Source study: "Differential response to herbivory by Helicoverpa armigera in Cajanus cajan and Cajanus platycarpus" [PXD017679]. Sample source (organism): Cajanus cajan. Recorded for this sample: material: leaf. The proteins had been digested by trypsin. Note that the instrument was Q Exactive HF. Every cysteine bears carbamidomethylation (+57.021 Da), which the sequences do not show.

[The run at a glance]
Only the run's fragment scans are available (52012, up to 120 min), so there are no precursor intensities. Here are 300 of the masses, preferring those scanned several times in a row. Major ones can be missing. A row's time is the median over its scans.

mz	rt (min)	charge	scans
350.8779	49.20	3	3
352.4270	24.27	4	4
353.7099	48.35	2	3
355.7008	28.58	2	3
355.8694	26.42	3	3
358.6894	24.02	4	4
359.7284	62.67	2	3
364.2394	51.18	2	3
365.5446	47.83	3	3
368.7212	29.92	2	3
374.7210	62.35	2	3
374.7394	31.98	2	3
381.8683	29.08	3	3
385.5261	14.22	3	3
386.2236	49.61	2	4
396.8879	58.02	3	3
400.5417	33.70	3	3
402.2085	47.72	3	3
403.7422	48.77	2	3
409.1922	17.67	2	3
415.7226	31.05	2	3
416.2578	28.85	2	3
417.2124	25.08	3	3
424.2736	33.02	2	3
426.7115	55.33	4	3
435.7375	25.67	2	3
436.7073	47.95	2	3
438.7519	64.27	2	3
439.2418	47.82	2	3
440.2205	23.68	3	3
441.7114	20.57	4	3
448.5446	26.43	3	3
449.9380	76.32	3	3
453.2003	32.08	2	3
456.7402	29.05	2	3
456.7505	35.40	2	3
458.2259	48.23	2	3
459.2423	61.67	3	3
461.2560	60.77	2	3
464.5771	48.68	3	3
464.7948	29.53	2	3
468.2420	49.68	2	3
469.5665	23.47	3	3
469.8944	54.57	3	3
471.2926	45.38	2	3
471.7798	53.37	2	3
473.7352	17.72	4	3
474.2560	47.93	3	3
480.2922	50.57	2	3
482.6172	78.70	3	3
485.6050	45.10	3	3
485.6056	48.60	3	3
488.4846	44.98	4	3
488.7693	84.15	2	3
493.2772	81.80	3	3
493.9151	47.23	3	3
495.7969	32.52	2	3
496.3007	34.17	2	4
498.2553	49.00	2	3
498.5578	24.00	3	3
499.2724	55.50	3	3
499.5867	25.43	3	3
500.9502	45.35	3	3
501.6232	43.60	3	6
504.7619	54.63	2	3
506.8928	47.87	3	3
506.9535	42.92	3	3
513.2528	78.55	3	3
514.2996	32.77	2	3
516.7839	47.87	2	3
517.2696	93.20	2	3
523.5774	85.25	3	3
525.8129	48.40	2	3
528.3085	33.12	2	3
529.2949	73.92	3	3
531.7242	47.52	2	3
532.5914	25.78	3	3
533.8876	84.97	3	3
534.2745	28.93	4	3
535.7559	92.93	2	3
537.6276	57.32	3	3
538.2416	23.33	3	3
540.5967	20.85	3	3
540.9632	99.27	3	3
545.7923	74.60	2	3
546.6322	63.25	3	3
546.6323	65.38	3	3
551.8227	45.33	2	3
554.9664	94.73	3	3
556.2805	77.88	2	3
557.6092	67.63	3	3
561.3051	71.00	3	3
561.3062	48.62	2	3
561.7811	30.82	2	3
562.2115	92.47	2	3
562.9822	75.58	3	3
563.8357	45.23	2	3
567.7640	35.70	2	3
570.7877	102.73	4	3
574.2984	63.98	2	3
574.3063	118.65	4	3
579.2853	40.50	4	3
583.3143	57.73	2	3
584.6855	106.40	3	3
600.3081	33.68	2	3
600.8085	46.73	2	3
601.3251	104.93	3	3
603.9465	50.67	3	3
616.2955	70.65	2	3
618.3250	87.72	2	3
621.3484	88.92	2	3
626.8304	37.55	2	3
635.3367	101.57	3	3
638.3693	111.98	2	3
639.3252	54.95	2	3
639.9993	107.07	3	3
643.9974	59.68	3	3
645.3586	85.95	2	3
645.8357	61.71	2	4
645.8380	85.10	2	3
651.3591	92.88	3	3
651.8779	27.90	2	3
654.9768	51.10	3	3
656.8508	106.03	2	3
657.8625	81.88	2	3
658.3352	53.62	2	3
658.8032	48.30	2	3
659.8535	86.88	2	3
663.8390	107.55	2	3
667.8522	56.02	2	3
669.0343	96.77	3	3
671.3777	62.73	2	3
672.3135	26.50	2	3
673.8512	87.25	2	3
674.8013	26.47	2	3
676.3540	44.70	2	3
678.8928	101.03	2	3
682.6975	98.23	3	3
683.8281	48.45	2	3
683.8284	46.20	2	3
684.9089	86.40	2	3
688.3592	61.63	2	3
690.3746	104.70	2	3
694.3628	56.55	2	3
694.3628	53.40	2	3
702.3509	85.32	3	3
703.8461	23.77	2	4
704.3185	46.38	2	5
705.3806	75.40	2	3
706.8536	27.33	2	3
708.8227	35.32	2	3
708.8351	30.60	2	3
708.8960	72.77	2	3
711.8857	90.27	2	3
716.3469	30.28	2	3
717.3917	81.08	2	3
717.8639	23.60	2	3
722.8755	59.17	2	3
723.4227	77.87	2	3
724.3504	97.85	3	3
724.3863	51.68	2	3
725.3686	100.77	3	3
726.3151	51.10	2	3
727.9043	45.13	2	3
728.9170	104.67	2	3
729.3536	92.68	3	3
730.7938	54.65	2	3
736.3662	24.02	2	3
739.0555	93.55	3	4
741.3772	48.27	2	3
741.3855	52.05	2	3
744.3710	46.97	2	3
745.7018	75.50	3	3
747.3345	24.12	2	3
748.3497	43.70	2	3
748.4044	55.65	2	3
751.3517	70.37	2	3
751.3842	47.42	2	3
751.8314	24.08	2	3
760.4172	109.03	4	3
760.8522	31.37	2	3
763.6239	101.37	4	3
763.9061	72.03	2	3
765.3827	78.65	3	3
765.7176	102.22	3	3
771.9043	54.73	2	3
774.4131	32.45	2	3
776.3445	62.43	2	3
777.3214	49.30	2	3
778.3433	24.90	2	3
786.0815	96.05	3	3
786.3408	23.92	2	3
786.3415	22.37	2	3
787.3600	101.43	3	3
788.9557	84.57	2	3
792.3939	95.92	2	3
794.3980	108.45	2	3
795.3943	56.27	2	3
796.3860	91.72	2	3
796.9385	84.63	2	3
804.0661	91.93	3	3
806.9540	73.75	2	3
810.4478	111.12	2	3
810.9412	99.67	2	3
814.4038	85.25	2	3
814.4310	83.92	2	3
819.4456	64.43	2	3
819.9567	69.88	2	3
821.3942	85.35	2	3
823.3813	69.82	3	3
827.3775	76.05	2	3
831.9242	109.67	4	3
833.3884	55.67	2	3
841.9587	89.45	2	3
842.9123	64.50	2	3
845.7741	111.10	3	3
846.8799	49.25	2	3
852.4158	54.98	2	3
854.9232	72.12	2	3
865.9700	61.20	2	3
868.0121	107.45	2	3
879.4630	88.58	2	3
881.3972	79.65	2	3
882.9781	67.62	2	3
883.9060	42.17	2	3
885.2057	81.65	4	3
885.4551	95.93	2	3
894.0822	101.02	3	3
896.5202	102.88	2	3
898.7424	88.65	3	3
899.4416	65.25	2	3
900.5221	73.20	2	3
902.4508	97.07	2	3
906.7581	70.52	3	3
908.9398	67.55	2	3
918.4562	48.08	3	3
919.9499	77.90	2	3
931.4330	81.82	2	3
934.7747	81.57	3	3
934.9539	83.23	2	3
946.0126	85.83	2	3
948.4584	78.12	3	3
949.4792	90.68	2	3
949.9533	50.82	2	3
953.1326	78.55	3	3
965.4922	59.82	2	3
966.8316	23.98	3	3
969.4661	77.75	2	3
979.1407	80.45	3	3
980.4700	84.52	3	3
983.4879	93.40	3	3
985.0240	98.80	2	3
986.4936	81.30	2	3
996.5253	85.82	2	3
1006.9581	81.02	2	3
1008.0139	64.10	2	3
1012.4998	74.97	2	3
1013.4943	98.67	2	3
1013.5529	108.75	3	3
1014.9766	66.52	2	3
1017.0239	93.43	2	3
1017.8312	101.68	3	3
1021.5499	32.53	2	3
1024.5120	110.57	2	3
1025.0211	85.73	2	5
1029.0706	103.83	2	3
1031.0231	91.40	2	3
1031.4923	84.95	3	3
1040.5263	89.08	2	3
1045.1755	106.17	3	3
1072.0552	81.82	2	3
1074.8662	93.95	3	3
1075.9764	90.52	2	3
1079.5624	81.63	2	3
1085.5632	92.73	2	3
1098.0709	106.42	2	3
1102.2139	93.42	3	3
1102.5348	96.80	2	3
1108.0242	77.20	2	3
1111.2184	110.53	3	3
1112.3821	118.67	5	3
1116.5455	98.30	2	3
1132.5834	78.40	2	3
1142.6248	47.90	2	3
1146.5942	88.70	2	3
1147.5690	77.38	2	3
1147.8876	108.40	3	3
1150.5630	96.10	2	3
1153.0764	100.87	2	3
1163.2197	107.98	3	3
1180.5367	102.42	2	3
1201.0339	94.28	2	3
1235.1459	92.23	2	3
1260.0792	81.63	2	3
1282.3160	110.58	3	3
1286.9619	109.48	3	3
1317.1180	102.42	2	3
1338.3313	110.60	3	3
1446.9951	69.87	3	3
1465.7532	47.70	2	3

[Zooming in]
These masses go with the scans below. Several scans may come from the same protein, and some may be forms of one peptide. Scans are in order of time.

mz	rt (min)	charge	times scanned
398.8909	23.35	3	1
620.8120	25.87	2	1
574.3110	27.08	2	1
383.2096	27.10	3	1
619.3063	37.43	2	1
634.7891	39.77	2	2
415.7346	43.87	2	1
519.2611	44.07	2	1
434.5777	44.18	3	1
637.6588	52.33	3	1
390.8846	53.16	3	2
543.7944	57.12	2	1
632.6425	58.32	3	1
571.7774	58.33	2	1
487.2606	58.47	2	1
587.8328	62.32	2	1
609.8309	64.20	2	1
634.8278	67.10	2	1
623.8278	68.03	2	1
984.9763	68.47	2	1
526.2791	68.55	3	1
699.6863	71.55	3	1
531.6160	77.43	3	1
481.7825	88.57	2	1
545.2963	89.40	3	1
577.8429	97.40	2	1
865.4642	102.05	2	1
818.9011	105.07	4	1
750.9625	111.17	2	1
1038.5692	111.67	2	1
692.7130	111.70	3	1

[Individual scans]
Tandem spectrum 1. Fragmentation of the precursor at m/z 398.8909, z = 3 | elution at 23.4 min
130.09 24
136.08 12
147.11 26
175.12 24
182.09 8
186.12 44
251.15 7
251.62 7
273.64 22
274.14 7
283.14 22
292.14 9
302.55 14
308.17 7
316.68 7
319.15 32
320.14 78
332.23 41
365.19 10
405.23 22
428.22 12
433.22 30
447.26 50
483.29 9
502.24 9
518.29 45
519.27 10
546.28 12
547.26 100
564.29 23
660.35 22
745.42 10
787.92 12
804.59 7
Fragment assignments:
147.11,y1 +K
332.23,y3 +GK
447.26,y4 +D
518.29,y5 +A
745.42,y7 +NI
564.29,b5
130.09,y1-NH3
182.09,b2-H2O
319.15,b3-H2O
320.14,b3-NH3
433.22,b4-NH3
546.28,b5-H2O
547.26,b5-NH3
273.64,b5-H2O^2
274.14,b5-NH3^2
660.35,b6-NH3
186.12,int GK
251.15,int HI
365.19,int HIN
Peptide matches:
  QAHINIADGKK | confident, 98%
Source protein: Stomatin-like protein 2 (KK1_008525, A0A151TQU2)

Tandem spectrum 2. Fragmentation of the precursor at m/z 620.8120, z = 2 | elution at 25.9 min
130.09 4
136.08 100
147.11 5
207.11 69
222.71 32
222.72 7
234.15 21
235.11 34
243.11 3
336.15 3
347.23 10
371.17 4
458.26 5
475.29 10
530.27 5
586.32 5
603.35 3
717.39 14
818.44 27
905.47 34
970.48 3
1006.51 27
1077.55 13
Fragment assignments:
147.11,y1 +K
234.15,y2 +S
347.23,y3 +L
475.29,y4 +Q
603.35,y5 +Q
717.39,y6 +N
818.44,y7 +T
905.47,y8 +S
1006.51,y9 +T
1077.55,y10 +A
235.11,b2 +YA
336.15,b3 +T
130.09,y1-NH3
458.26,y4-NH3
586.32,y5-NH3
530.27,y10-H2O^2
207.11,a2
243.11,int NQ
371.17,int NQQ
136.08,imm Y
Peptide matches:
  YATSTNQQLSK | confident, 99%
Source protein: Carboxyvinyl-carboxyphosphonate phosphorylmutase (KK1_019680, A0A151TDC7)

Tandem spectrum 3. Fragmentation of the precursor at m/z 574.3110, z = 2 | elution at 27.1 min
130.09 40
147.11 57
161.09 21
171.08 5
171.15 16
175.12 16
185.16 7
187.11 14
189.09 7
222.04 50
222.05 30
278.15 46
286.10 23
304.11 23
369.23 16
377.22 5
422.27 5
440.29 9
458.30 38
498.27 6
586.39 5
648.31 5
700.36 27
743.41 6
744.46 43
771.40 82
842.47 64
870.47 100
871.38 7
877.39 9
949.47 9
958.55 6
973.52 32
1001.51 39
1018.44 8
Fragment assignments:
147.11,y1 +K
278.15,y2 +M
377.22,y3 +V
949.47,y8
700.36,b6
771.40,b7 +A
870.47,b8 +V
1001.51,b9 +M
130.09,y1-NH3
171.15,a2
743.41,a7
842.47,a8
973.52,a9
187.11,int VS
Peptide matches:
  VVSREEAVMK | confident, 99%
Source protein: Carboxyvinyl-carboxyphosphonate phosphorylmutase (KK1_019680, A0A151TDC7)

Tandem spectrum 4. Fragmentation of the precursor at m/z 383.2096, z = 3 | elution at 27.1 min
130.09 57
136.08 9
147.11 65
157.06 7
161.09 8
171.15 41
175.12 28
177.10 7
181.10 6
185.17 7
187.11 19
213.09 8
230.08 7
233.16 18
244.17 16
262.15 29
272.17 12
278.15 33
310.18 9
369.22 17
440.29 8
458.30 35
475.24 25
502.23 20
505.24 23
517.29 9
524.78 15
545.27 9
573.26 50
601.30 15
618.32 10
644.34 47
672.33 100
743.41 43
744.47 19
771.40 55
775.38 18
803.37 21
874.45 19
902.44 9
The same neutral mass as scan 3, at another charge and at about the same time. Recurring here: that scan's b7, y1 and y2.
Fragment assignments:
147.11,y1 +K
278.15,y2 +M
475.24,y8^2
524.78,y9^2 +V
771.40,b7
130.09,y1-NH3
171.15,a2
743.41,a7
502.23,int SREE
Peptide matches:
  VVSREEAVMK | confident, 99%
Source protein: Carboxyvinyl-carboxyphosphonate phosphorylmutase (KK1_019680, A0A151TDC7)

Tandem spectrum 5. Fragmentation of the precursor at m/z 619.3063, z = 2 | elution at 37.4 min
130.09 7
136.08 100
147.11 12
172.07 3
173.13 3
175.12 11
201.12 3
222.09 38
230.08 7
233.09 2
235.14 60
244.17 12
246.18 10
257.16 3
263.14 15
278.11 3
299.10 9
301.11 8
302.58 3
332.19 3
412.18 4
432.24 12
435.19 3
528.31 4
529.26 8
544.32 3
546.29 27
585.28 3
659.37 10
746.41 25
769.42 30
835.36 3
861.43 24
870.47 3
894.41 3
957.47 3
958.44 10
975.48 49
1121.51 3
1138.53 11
Fragment assignments:
147.11,y1 +K
246.18,y2 +V
432.24,y4 +GE
546.29,y5 +N
659.37,y6 +I
746.41,y7 +S
861.43,y8 +D
975.48,y9 +N
1138.53,y10 +Y
263.14,b2 +VY
130.09,y1-NH3
529.26,y5-NH3
957.47,y9-H2O
958.44,y9-NH3
1121.51,y10-NH3
235.14,a2
172.07,int NG
173.13,int SI-CO
201.12,int SI
230.08,int ND
278.11,int YN
301.11,int NGE
136.08,imm Y
Peptide matches:
  VYNDSINGEVK | confident, 99%
Source protein: Single-stranded DNA-binding protein, mitochondrial (KK1_007054, A0A151U503)

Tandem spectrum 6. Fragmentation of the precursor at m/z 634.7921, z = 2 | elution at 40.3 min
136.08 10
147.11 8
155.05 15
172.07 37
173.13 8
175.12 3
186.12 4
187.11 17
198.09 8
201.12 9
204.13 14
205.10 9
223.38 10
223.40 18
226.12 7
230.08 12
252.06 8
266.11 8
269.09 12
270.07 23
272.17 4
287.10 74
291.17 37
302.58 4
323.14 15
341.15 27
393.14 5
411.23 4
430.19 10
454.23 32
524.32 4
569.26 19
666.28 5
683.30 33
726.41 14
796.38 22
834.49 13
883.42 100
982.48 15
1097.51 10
Fragment assignments:
147.11,y1 +K
204.13,y2 +G
291.17,y3 +S
454.23,y4 +Y
569.26,y5 +D
683.30,y6 +N
796.38,y7 +L
883.42,y8 +S
982.48,y9 +V
1097.51,y10 +D
172.07,b2 +GN
287.10,b3 +D
186.12,y2-H2O
187.11,y2-NH3
666.28,y6-NH3
155.05,b2-NH3
269.09,b3-H2O
270.07,b3-NH3
173.13,int SL-CO
201.12,int SL
230.08,int ND
393.14,int NDY
430.19,int SLND
136.08,imm Y
Peptide matches:
  GNDVSLNDYSGK | confident, 99%
Source protein: Glutathione peroxidase (KK1_016004, A0A151T374)

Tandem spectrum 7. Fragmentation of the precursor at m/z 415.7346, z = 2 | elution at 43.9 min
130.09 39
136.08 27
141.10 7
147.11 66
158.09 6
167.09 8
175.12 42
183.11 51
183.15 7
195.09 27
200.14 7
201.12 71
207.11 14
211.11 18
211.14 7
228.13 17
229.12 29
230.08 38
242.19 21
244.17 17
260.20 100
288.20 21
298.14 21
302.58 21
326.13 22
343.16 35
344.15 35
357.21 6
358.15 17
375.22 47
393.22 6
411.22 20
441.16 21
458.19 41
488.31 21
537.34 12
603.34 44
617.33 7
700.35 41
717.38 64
Fragment assignments:
147.11,y1 +K
260.20,y2 +L
375.22,y3 +D
488.31,y4 +I
603.34,y5 +D
717.38,y6 +N
228.13,b2 +LN
343.16,b3 +D
130.09,y1-NH3
242.19,y2-H2O
357.21,y3-H2O
700.35,y6-NH3
211.11,b2-NH3
326.13,b3-NH3
200.14,a2
201.12,int DI-CO
229.12,int DI
230.08,int ND
344.15,int DID
458.19,int NDID
Peptide matches:
  LNDIDLK | confident, 99%
Source protein: glucuronokinase (KK1_034535, A0A151RND7)

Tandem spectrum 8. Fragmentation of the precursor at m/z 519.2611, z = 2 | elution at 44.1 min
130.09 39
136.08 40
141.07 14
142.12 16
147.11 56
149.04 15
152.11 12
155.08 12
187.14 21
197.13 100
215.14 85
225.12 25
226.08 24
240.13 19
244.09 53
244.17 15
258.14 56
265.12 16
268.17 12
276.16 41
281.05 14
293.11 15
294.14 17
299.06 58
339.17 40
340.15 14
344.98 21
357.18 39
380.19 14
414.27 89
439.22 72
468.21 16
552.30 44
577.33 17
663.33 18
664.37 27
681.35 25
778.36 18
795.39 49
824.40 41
Fragment assignments:
147.11,y1 +K
276.16,y2 +E
439.22,y3 +Y
552.30,y4 +L
681.35,y5 +E
795.39,y6 +N
357.18,b3 +ELN
130.09,y1-NH3
258.14,y2-H2O
663.33,y5-H2O
778.36,y6-NH3
225.12,b2-H2O
339.17,b3-H2O
340.15,b3-NH3
468.21,b4-H2O
215.14,a2
226.08,int NE-H2O
244.09,int NE
265.12,int YE-CO
293.11,int YE
136.08,imm Y
Peptide matches:
  ELNELYEK | confident, 99%
Source protein: Glutathione peroxidase (KK1_016004, A0A151T374)

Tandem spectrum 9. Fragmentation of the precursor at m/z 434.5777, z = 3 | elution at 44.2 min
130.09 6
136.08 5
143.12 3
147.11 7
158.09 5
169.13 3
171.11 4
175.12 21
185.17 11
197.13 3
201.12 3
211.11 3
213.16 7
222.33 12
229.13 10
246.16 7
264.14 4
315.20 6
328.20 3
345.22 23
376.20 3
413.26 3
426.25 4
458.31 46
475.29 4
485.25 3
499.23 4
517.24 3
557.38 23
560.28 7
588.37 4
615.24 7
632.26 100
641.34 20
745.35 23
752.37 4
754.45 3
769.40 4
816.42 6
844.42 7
Fragment assignments:
175.12,y1 +R
246.16,y2 +A
345.22,y3 +V
458.31,y4 +I
557.38,y5 +V
517.24,b5
632.26,b6 +D
745.35,b7 +I
844.42,b8 +V
158.09,y1-NH3
229.13,y2-NH3
328.20,y3-NH3
499.23,b5-H2O
615.24,b6-NH3
816.42,a8
143.12,int VA-CO
171.11,int VA
185.17,int IV-CO
213.16,int IV
Peptide matches:
  RESGSDIVIVAR | confident, 99%
Source protein: Carboxyvinyl-carboxyphosphonate phosphorylmutase (KK1_019680, A0A151TDC7)

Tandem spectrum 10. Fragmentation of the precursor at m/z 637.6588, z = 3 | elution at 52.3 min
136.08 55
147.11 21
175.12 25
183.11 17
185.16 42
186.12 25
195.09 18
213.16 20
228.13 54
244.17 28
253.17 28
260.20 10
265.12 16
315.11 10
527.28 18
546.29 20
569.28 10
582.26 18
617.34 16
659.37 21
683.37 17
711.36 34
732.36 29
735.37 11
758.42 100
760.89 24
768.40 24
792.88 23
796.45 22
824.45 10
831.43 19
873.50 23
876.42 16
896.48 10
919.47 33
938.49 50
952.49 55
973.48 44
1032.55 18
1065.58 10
Fragment assignments:
147.11,y1 +K
244.17,y2 +P
546.29,y5 +STN
659.37,y6 +I
876.42,y8 +GC
973.48,y9 +P
527.28,b4
711.36,b6 +PS
824.45,b7 +I
938.49,b8 +N
253.17,b2-NH3
175.12,b3-H2O^2
683.37,a6
796.45,a7
315.11,int PGC
Peptide matches:
  IRPCPSINPGCISTNPK | confident, 99%
Source protein: Thylakoid lumenal 17.9 kDa protein, chloroplastic (KK1_008720, A0A151TR41)

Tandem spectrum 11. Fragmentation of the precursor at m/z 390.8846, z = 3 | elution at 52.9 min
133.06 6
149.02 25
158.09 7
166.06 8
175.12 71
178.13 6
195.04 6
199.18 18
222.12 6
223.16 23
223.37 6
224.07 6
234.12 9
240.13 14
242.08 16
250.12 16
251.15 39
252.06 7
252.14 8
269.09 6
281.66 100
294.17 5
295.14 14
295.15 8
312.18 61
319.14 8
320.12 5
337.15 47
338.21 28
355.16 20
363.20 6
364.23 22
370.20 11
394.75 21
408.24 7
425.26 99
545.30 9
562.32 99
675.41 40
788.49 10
Fragment assignments: -
Peptide matches: not identified

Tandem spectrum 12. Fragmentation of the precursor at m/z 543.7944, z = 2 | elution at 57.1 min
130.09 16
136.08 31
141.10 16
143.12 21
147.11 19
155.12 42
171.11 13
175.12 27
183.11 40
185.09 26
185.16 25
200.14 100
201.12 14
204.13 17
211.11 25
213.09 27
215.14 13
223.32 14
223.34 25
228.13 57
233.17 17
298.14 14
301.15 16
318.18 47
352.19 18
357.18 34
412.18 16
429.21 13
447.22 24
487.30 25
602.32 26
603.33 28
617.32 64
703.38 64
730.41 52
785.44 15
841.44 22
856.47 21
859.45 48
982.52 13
Fragment assignments:
147.11,y1 +K
204.13,y2 +G
318.18,y3 +N
447.22,y4 +E
617.32,y6 +GL
730.41,y7 +L
859.45,y8 +E
228.13,b2 +NL
357.18,b3 +E
130.09,y1-NH3
301.15,y3-NH3
429.21,y4-H2O
841.44,y8-H2O
211.11,b2-NH3
200.14,a2
143.12,int LG-CO
171.11,int LG
Peptide matches:
  NLELGLENGK | confident, 99%
Source protein: Thylakoid lumenal 17.9 kDa protein, chloroplastic (KK1_008720, A0A151TR41)

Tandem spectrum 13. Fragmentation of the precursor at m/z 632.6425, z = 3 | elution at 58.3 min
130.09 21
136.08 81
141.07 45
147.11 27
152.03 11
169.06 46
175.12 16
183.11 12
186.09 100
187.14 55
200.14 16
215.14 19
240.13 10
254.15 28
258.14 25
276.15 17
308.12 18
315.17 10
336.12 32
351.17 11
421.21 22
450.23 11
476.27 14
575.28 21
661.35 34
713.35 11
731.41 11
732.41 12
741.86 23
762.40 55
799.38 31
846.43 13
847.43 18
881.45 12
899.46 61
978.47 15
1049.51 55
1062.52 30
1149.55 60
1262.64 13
Fragment assignments: -
Peptide matches: not identified

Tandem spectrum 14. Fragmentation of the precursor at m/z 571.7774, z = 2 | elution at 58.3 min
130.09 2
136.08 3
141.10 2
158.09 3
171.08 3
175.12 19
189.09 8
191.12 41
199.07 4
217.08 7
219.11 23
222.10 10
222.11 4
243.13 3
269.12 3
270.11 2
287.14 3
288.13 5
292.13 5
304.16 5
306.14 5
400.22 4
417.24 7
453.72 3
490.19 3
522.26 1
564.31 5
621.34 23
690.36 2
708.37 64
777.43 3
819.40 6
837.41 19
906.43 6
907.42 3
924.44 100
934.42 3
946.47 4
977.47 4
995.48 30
Fragment assignments:
175.12,y1 +R
837.41,y7
924.44,y8 +S
995.48,y9 +A
219.11,b2 +FA
306.14,b3 +S
158.09,y1-NH3
819.40,y7-H2O
906.43,y8-H2O
453.72,y8-H2O^2
977.47,y9-H2O
288.13,b3-H2O
191.12,a2
Peptide matches:
  FASDEASIFR | tentative, 50%
  FADSEASIFR | doubtful, 5%

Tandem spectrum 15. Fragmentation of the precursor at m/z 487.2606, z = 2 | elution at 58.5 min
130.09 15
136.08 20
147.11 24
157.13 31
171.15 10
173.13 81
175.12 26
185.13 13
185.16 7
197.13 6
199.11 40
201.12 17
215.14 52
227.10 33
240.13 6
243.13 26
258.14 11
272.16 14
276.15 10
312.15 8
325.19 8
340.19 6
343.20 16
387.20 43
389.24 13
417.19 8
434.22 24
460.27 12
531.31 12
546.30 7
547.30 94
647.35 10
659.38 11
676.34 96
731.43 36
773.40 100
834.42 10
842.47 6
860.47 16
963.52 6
Fragment assignments:
175.12,y1 +R
434.22,y3 +CV
547.30,y4 +I
676.34,y5 +E
773.40,y6 +P
387.20,y6^2
201.12,b2 +SI
417.19,y3-NH3
173.13,a2
199.11,int PE-CO
215.14,int EI-CO
227.10,int PE
243.13,int EI
340.19,int IPE
Peptide matches:
  SIPEICVR | fairly confident, 90%
Source protein: Single-stranded DNA-binding protein, mitochondrial (KK1_007054, A0A151U503)

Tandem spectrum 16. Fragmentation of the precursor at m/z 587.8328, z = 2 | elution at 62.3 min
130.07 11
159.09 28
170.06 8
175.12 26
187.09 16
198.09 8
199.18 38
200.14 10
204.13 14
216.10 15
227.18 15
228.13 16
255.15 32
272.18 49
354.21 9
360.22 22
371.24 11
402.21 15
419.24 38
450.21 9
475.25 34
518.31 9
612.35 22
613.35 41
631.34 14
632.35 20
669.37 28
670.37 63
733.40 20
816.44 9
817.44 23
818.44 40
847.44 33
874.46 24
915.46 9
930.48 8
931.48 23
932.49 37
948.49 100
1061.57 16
Fragment assignments:
175.12,y1 +R
419.24,y3 +PF
518.31,y4 +V
632.35,y5 +N
733.40,y6 +T
847.44,y7 +N
948.49,y8 +T
1061.57,y9 +L
227.18,b2 +IL
402.21,y3-NH3
930.48,y8-H2O
199.18,a2
Peptide matches:
  ILTNTNVPFR | confident, 99%
Source protein: Protein DETOXIFICATION (KK1_030036, A0A151S0C9)

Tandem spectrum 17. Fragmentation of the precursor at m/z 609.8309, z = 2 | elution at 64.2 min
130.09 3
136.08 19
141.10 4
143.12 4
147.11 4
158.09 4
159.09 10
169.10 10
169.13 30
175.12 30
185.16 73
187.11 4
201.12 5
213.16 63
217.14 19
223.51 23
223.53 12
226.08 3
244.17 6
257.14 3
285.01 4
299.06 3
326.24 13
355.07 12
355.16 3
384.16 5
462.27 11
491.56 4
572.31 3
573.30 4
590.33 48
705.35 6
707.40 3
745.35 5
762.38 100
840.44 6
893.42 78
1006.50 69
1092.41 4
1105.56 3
Fragment assignments:
175.12,y1 +R
462.27,y4 +SSL
590.33,y5 +Q
705.35,y6 +D
762.38,y7 +G
893.42,y8 +M
1006.50,y9 +L
1105.56,y10 +V
213.16,b2 +LV
326.24,b3 +L
158.09,y1-NH3
572.31,y5-H2O
573.30,y5-NH3
745.35,y7-NH3
185.16,a2
201.12,int SL
Peptide matches:
  LVLMGDQSSLR | confident, 99%
Source protein: Levodione reductase (KK1_003593, A0A151SRB2)

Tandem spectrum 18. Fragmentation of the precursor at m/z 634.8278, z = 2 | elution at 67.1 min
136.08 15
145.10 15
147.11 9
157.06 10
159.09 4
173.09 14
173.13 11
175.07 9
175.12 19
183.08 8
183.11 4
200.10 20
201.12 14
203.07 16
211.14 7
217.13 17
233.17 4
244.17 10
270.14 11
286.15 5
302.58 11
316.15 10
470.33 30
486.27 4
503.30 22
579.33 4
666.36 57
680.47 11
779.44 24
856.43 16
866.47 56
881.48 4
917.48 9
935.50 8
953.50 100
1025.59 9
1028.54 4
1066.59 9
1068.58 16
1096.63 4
Fragment assignments:
175.12,y1 +R
503.30,y4 +SLQ
666.36,y5 +Y
779.44,y6 +L
866.47,y7 +S
953.50,y8 +S
1066.59,y9 +I
203.07,b2 +SD
316.15,b3 +I
286.15,y2-NH3
486.27,y4-NH3
935.50,y8-H2O
175.07,a2
173.13,int IS-CO
183.11,int IS-H2O
201.12,int IS
136.08,imm Y
Peptide matches:
  SDISSLYSLQR | confident, 99%
Source protein: Carboxyvinyl-carboxyphosphonate phosphorylmutase (KK1_019680, A0A151TDC7)

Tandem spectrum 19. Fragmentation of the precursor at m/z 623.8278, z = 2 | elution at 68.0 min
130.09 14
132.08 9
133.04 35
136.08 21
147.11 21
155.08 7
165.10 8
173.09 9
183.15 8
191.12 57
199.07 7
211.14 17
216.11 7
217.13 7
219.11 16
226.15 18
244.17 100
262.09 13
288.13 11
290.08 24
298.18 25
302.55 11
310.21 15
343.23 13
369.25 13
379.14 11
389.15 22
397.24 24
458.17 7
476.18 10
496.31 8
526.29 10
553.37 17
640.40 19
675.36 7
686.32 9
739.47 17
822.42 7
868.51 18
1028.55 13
Fragment assignments:
147.11,y1 +K
244.17,y2 +P
343.23,y3 +V
553.37,y5 +PL
640.40,y6 +S
739.47,y7 +V
868.51,y8 +E
1028.55,y9 +C
219.11,b2 +AF
379.14,b3 +C
130.09,y1-NH3
226.15,y2-H2O
191.12,a2
183.15,int PL-CO
211.14,int PL
262.09,int CE-CO
290.08,int CE
298.18,int SPL
310.21,int PLV
389.15,int CEV
397.24,int VSPL
476.18,int CEVS
133.04,imm C(cam)
Peptide matches:
  AFCEVSPLVPK | confident, 99%
Source protein: Carboxyvinyl-carboxyphosphonate phosphorylmutase (KK1_019680, A0A151TDC7)

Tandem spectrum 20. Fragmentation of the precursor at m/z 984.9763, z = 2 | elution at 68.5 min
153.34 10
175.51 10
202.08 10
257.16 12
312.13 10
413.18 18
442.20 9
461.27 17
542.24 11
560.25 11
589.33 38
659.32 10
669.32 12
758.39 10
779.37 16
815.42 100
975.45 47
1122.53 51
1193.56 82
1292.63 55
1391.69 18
Fragment assignments:
461.27,y4
589.33,y6 +GA
815.42,y8 +PE
975.45,y9 +C
1122.53,y10 +F
1193.56,y11 +A
1292.63,y12 +V
1391.69,y13 +V
560.25,b7-H2O
659.32,b8-H2O
758.39,b9-H2O
202.08,int GSG
Peptide matches:
  FTGSGGAVVAFCPEGASQVK | fairly confident, 90%
Source protein: glucuronokinase (KK1_034535, A0A151RND7)

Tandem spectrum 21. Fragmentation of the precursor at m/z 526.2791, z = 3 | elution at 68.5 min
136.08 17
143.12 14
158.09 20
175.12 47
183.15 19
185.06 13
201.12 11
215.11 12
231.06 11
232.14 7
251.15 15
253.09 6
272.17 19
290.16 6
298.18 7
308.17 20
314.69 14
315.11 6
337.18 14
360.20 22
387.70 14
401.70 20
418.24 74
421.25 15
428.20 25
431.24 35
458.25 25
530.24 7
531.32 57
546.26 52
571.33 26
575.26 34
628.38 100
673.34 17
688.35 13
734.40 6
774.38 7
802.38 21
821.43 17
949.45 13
Fragment assignments:
175.12,y1 +R
232.14,y2 +G
418.24,y4 +SV
531.32,y5 +L
628.38,y6 +P
314.69,y6^2
308.17,b3 +GLH
421.25,b4 +L
673.34,b6 +HD
337.18,b6^2
802.38,b7 +E
401.70,b7^2
949.45,b8 +F
158.09,y1-NH3
215.11,y2-NH3
290.16,b3-H2O
143.12,a2
201.12,int LS
251.15,int LH
253.09,int HD
298.18,int PLS
Peptide matches:
  GLHLHDEFPLSVGR | confident, 99%
Source protein: Levodione reductase (KK1_003593, A0A151SRB2)

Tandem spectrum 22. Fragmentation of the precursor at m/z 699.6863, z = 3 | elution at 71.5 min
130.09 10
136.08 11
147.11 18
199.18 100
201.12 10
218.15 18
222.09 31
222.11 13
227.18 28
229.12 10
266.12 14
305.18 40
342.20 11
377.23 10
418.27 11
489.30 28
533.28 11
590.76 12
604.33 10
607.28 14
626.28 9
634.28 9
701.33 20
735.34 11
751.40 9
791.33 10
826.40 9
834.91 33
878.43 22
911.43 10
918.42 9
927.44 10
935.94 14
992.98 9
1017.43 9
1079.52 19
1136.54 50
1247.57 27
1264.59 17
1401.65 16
Fragment assignments:
147.11,y1 +K
218.15,y2 +A
305.18,y3 +S
418.27,y4 +L
489.30,y5 +A
604.33,y6 +D
751.40,y7 +F
911.43,y8 +C
1079.52,y10 +PA
1136.54,y11 +G
1264.59,y12 +Q
1401.65,y13 +H
701.33,y13^2
834.91,y16^2 +PGL
878.43,y17^2 +S
935.94,y18^2 +D
227.18,b2 +IL
342.20,b3 +D
130.09,y1-NH3
201.12,y2-NH3
1247.57,y12-NH3
826.40,y16-NH3^2
199.18,a2
229.12,int LD
266.12,int HQ
533.28,int PGLHQ
Peptide matches:
  ILDSPGLHQGPACFDALSAK | confident, 99%
Source protein: Carboxyvinyl-carboxyphosphonate phosphorylmutase (KK1_019680, A0A151TDC7)

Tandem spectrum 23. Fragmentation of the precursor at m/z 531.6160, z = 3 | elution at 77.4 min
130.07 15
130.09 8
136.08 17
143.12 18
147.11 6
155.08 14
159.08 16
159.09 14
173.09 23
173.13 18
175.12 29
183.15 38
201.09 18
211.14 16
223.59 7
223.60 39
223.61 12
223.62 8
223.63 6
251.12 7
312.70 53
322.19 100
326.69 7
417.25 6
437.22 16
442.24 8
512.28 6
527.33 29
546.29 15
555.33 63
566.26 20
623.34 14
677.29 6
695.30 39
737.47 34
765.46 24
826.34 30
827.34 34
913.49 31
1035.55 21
Fragment assignments:
147.11,y1 +K
417.25,y4 +VNG
546.29,y5 +E
1035.55,y9
623.34,y11^2 +PI
201.09,b2 +AE
130.09,y1-NH3
173.09,a2
Peptide matches:
  AEFPIFDKVEVNGK | fairly confident, 90%
Source protein: Glutathione peroxidase (KK1_016004, A0A151T374)

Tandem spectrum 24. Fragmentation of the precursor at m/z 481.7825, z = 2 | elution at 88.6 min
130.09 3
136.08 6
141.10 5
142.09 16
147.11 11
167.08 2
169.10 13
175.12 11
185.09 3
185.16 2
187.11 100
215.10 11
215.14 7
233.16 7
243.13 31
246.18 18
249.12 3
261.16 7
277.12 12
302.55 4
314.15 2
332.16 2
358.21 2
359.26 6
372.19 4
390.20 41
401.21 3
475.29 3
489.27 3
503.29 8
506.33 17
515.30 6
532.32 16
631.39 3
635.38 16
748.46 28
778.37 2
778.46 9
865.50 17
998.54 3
Fragment assignments:
147.11,y1 +K
246.18,y2 +V
359.26,y3 +L
506.33,y4 +F
635.38,y5 +E
748.46,y6 +I
215.10,b2 +DV
130.09,y1-NH3
187.11,a2
215.14,int IE-CO
233.16,int FL-CO
243.13,int IE
249.12,int EF-CO
261.16,int FL
277.12,int EF
372.19,int IEF-H2O
390.20,int IEF
489.27,int VIEF
503.29,int IEFL
Peptide matches:
  DVIEFLVK | confident, 99%
Source protein: Thylakoid lumenal 17.9 kDa protein, chloroplastic (KK1_008720, A0A151TR41)

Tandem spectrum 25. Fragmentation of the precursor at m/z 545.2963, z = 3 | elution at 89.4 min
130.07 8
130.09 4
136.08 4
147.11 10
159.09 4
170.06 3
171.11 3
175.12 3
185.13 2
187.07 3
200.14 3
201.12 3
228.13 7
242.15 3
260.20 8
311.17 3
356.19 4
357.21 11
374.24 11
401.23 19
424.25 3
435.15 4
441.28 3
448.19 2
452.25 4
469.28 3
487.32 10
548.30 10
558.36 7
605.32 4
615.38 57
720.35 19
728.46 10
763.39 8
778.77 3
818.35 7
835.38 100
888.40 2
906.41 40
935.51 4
Fragment assignments:
147.11,y1 +K
260.20,y2 +L
374.24,y3 +N
487.32,y4 +L
558.36,y5 +A
615.38,y6 +G
728.46,y7 +L
401.23,b3 +RLM
201.12,b3^2
548.30,b4 +F
605.32,b5 +G
720.35,b6 +D
835.38,b7 +D
906.41,b8 +A
130.09,y1-NH3
357.21,y3-NH3
818.35,b7-NH3
888.40,b8-H2O
171.11,int LG
185.13,int AL
187.07,int DA
200.14,int LN-CO
228.13,int LN
242.15,int ALG
356.19,int GALN
435.15,int FGDD
Peptide matches:
  RLMFGDDALGALNLK | confident, 99%
Source protein: glucuronokinase (KK1_034535, A0A151RND7)

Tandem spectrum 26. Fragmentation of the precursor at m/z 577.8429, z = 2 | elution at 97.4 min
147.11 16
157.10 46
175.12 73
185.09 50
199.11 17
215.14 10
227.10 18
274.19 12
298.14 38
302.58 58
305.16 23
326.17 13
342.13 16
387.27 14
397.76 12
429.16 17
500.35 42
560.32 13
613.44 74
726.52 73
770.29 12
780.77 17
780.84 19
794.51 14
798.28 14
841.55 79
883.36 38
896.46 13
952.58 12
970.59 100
Fragment assignments:
175.12,y1 +R
274.19,y2 +V
387.27,y3 +L
500.35,y4 +L
613.44,y5 +L
726.52,y6 +L
841.55,y7 +D
970.59,y8 +E
185.09,b2 +SP
429.16,b4 +ED
952.58,y8-H2O
157.10,a2
199.11,int PE-CO
227.10,int PE
342.13,int PED
Peptide matches:
  SPEDLLLLVR | confident, 99%
Source protein: Calmodulin-binding transcription activator 4 (KK1_019859, A0A151U8L5)

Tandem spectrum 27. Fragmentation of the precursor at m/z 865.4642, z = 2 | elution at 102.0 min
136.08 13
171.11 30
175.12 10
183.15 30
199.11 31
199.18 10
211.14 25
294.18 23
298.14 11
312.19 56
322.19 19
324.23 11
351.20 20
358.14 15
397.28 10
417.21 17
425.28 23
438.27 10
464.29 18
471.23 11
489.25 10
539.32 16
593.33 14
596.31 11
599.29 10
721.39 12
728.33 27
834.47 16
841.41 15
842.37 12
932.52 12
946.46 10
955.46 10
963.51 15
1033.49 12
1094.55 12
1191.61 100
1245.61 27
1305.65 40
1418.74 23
Fragment assignments:
294.18,y2 +FK
351.20,y3 +G
464.29,y4 +I
593.33,y5 +E
721.39,y6 +Q
834.47,y7 +L
963.51,y8 +E
1094.55,y9 +M
1191.61,y10 +P
596.31,y10^2
1305.65,y11 +N
1418.74,y12 +L
199.11,b2 +TP
312.19,b3 +I
425.28,b4 +L
539.32,b5 +N
171.11,a2
397.28,a4
183.15,int PI-CO
211.14,int PI
324.23,int PIL
358.14,int PME
438.27,int PILN
471.23,int PMEL
599.29,int PMELQ
728.33,int PMELQE
Peptide matches:
  TPILNPMELQEIGFK | confident, 99%
Source protein: Carboxyvinyl-carboxyphosphonate phosphorylmutase (KK1_019680, A0A151TDC7)

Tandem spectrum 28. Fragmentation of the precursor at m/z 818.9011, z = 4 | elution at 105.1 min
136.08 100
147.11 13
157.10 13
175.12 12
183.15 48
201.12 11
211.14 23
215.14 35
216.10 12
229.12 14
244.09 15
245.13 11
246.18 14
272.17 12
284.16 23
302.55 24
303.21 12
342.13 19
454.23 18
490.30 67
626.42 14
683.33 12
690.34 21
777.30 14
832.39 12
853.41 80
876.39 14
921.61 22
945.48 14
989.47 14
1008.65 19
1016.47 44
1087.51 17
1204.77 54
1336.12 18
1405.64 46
Fragment assignments:
175.12,y1 +R
303.21,y2 +K
690.34,y5 +EEE
853.41,y6 +Y
1016.47,y7 +Y
1087.51,y8 +A
1405.64,y11 +GFN
211.14,b2 +IP
183.15,a2
201.12,int DI-CO
229.12,int DI
136.08,imm Y
Peptide matches:
  IPPPGSM(ox)PSFEEIKDILGFNAYYEEEKR | fairly confident, 90%
Source protein: Carboxyvinyl-carboxyphosphonate phosphorylmutase (KK1_019680, A0A151TDC7)

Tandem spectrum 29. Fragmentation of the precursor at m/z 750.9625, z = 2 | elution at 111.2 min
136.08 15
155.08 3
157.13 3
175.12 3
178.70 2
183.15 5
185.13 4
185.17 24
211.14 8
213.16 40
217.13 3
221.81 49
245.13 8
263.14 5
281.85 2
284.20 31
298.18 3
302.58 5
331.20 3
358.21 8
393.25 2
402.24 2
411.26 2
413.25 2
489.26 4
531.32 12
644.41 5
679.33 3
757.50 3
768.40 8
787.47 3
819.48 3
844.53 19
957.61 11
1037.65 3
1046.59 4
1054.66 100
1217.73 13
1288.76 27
Fragment assignments:
175.12,y1 +R
531.32,y5
644.41,y6 +I
757.50,y7 +L
844.53,y8 +S
957.61,y9 +L
1054.66,y10 +P
1217.73,y11 +Y
1288.76,y12 +A
213.16,b2 +IV
284.20,b3 +A
358.21,y3-NH3
185.17,a2
183.15,int PL-CO
211.14,int PL
298.18,int PLS
411.26,int PLSL
136.08,imm Y
Peptide matches:
  IVAYPLSLIGVSIR | confident, 99%
Source protein: Carboxyvinyl-carboxyphosphonate phosphorylmutase (KK1_019680, A0A151TDC7)

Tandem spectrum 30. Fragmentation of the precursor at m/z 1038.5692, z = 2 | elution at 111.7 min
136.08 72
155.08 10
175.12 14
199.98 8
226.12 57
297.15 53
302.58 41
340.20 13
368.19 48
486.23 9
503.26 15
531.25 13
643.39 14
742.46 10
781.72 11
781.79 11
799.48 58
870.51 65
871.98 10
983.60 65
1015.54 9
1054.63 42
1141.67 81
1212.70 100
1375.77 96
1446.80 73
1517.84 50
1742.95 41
Fragment assignments:
175.12,y1 +R
643.39,y5
742.46,y6 +V
799.48,y7 +G
870.51,y8 +A
983.60,y9 +L
1054.63,y10 +A
1141.67,y11 +S
1212.70,y12 +A
1375.77,y13 +Y
1446.80,y14 +A
1517.84,y15 +A
1742.95,y18 +PGA
871.98,y18^2
155.08,int PG
226.12,int PGA
297.15,int PGAA
368.19,int PGAAA
531.25,int PGAAAY
136.08,imm Y
Peptide matches:
  GLYPGAAAYASALAGVQQLVR | confident, 99%
Source protein: Levodione reductase (KK1_003593, A0A151SRB2)

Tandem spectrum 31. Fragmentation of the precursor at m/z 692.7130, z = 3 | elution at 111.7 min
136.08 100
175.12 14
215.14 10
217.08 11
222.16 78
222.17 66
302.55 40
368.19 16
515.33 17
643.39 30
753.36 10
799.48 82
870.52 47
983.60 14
The same neutral mass as scan 30, at another charge and at about the same time. Recurring here: that scan's y1, y5, y7, y8 and y9.
Fragment assignments:
175.12,y1 +R
515.33,y4 +QLV
643.39,y5 +Q
799.48,y7 +GV
870.52,y8 +A
983.60,y9 +L
368.19,int PGAAA
136.08,imm Y
Peptide matches:
  GLYPGAAAYASALAGVQQLVR | fairly confident, 90%
Source protein: Levodione reductase (KK1_003593, A0A151SRB2)

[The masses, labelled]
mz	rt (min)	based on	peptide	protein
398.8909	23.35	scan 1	QAHINIADGKK	Stomatin-like protein 2 (A0A151TQU2)
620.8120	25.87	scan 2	YATSTNQQLSK	Carboxyvinyl-carboxyphosphonate phosphorylmutase (A0A151TDC7)
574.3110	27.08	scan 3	VVSREEAVMK	Carboxyvinyl-carboxyphosphonate phosphorylmutase (A0A151TDC7)
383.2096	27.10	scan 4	VVSREEAVMK	Carboxyvinyl-carboxyphosphonate phosphorylmutase (A0A151TDC7)
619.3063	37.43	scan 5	VYNDSINGEVK	Single-stranded DNA-binding protein, mitochondrial (A0A151U503)
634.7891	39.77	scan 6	GNDVSLNDYSGK	Glutathione peroxidase (A0A151T374)
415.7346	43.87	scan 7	LNDIDLK	glucuronokinase (A0A151RND7)
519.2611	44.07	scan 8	ELNELYEK	Glutathione peroxidase (A0A151T374)
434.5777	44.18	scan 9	RESGSDIVIVAR	Carboxyvinyl-carboxyphosphonate phosphorylmutase (A0A151TDC7)
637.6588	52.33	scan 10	IRPCPSINPGCISTNPK	Thylakoid lumenal 17.9 kDa protein, chloroplastic (A0A151TR41)
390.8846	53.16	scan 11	not assigned	-
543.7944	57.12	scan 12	NLELGLENGK	Thylakoid lumenal 17.9 kDa protein, chloroplastic (A0A151TR41)
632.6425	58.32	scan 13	not assigned	-
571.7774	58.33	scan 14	FASDEASIFR (uncertain)	-
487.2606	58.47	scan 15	SIPEICVR	Single-stranded DNA-binding protein, mitochondrial (A0A151U503)
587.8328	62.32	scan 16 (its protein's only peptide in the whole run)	ILTNTNVPFR	Protein DETOXIFICATION (A0A151S0C9) (rests on one peptide)
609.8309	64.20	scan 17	LVLMGDQSSLR	Levodione reductase (A0A151SRB2)
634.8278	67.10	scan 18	SDISSLYSLQR	Carboxyvinyl-carboxyphosphonate phosphorylmutase (A0A151TDC7)
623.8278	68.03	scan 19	AFCEVSPLVPK	Carboxyvinyl-carboxyphosphonate phosphorylmutase (A0A151TDC7)
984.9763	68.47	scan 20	FTGSGGAVVAFCPEGASQVK	glucuronokinase (A0A151RND7)
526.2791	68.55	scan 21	GLHLHDEFPLSVGR	Levodione reductase (A0A151SRB2)
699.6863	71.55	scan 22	ILDSPGLHQGPACFDALSAK	Carboxyvinyl-carboxyphosphonate phosphorylmutase (A0A151TDC7)
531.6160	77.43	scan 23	AEFPIFDKVEVNGK	Glutathione peroxidase (A0A151T374)
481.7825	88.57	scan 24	DVIEFLVK	Thylakoid lumenal 17.9 kDa protein, chloroplastic (A0A151TR41)
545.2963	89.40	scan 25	RLMFGDDALGALNLK	glucuronokinase (A0A151RND7)
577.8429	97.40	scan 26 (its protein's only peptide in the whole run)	SPEDLLLLVR	Calmodulin-binding transcription activator 4 (A0A151U8L5) (rests on one peptide)
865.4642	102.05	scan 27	TPILNPMELQEIGFK	Carboxyvinyl-carboxyphosphonate phosphorylmutase (A0A151TDC7)
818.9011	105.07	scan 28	IPPPGSM(ox)PSFEEIKDILGFNAYYEEEKR	Carboxyvinyl-carboxyphosphonate phosphorylmutase (A0A151TDC7)
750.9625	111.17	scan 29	IVAYPLSLIGVSIR	Carboxyvinyl-carboxyphosphonate phosphorylmutase (A0A151TDC7)
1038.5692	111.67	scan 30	GLYPGAAAYASALAGVQQLVR	Levodione reductase (A0A151SRB2)
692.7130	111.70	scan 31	GLYPGAAAYASALAGVQQLVR	Levodione reductase (A0A151SRB2)

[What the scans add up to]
- Scans 2, 3, 4, 9, 18, 19, 22, 27, 28 and 29: 9 peptides of Carboxyvinyl-carboxyphosphonate phosphorylmutase (KK1_019680, A0A151TDC7). These scans cover residues 50-69, 163-172, 181-192, 232-242, 253-281 and 295-344 of its 460 residues.
- Scans 5 and 15: 2 peptides of Single-stranded DNA-binding protein, mitochondrial (KK1_007054, A0A151U503). These scans cover residues 172-190 of its 330 residues.
- Scans 6, 8 and 23: 3 peptides of Glutathione peroxidase (KK1_016004, A0A151T374). These scans cover residues 19-30, 50-57 and 94-107 of its 181 residues.
- Scans 7, 20 and 25: 3 peptides of glucuronokinase (KK1_034535, A0A151RND7). These scans cover residues 273-287, 301-320 and 343-349 of its 354 residues.
- Scans 10, 12 and 24: 3 peptides of Thylakoid lumenal 17.9 kDa protein, chloroplastic (KK1_008720, A0A151TR41). These scans cover residues 77-103 and 161-168 of its 219 residues.
- Scans 17, 21, 30 and 31: 3 peptides of Levodione reductase (KK1_003593, A0A151SRB2). These scans cover residues 32-42, 156-176 and 195-208 of its 268 residues.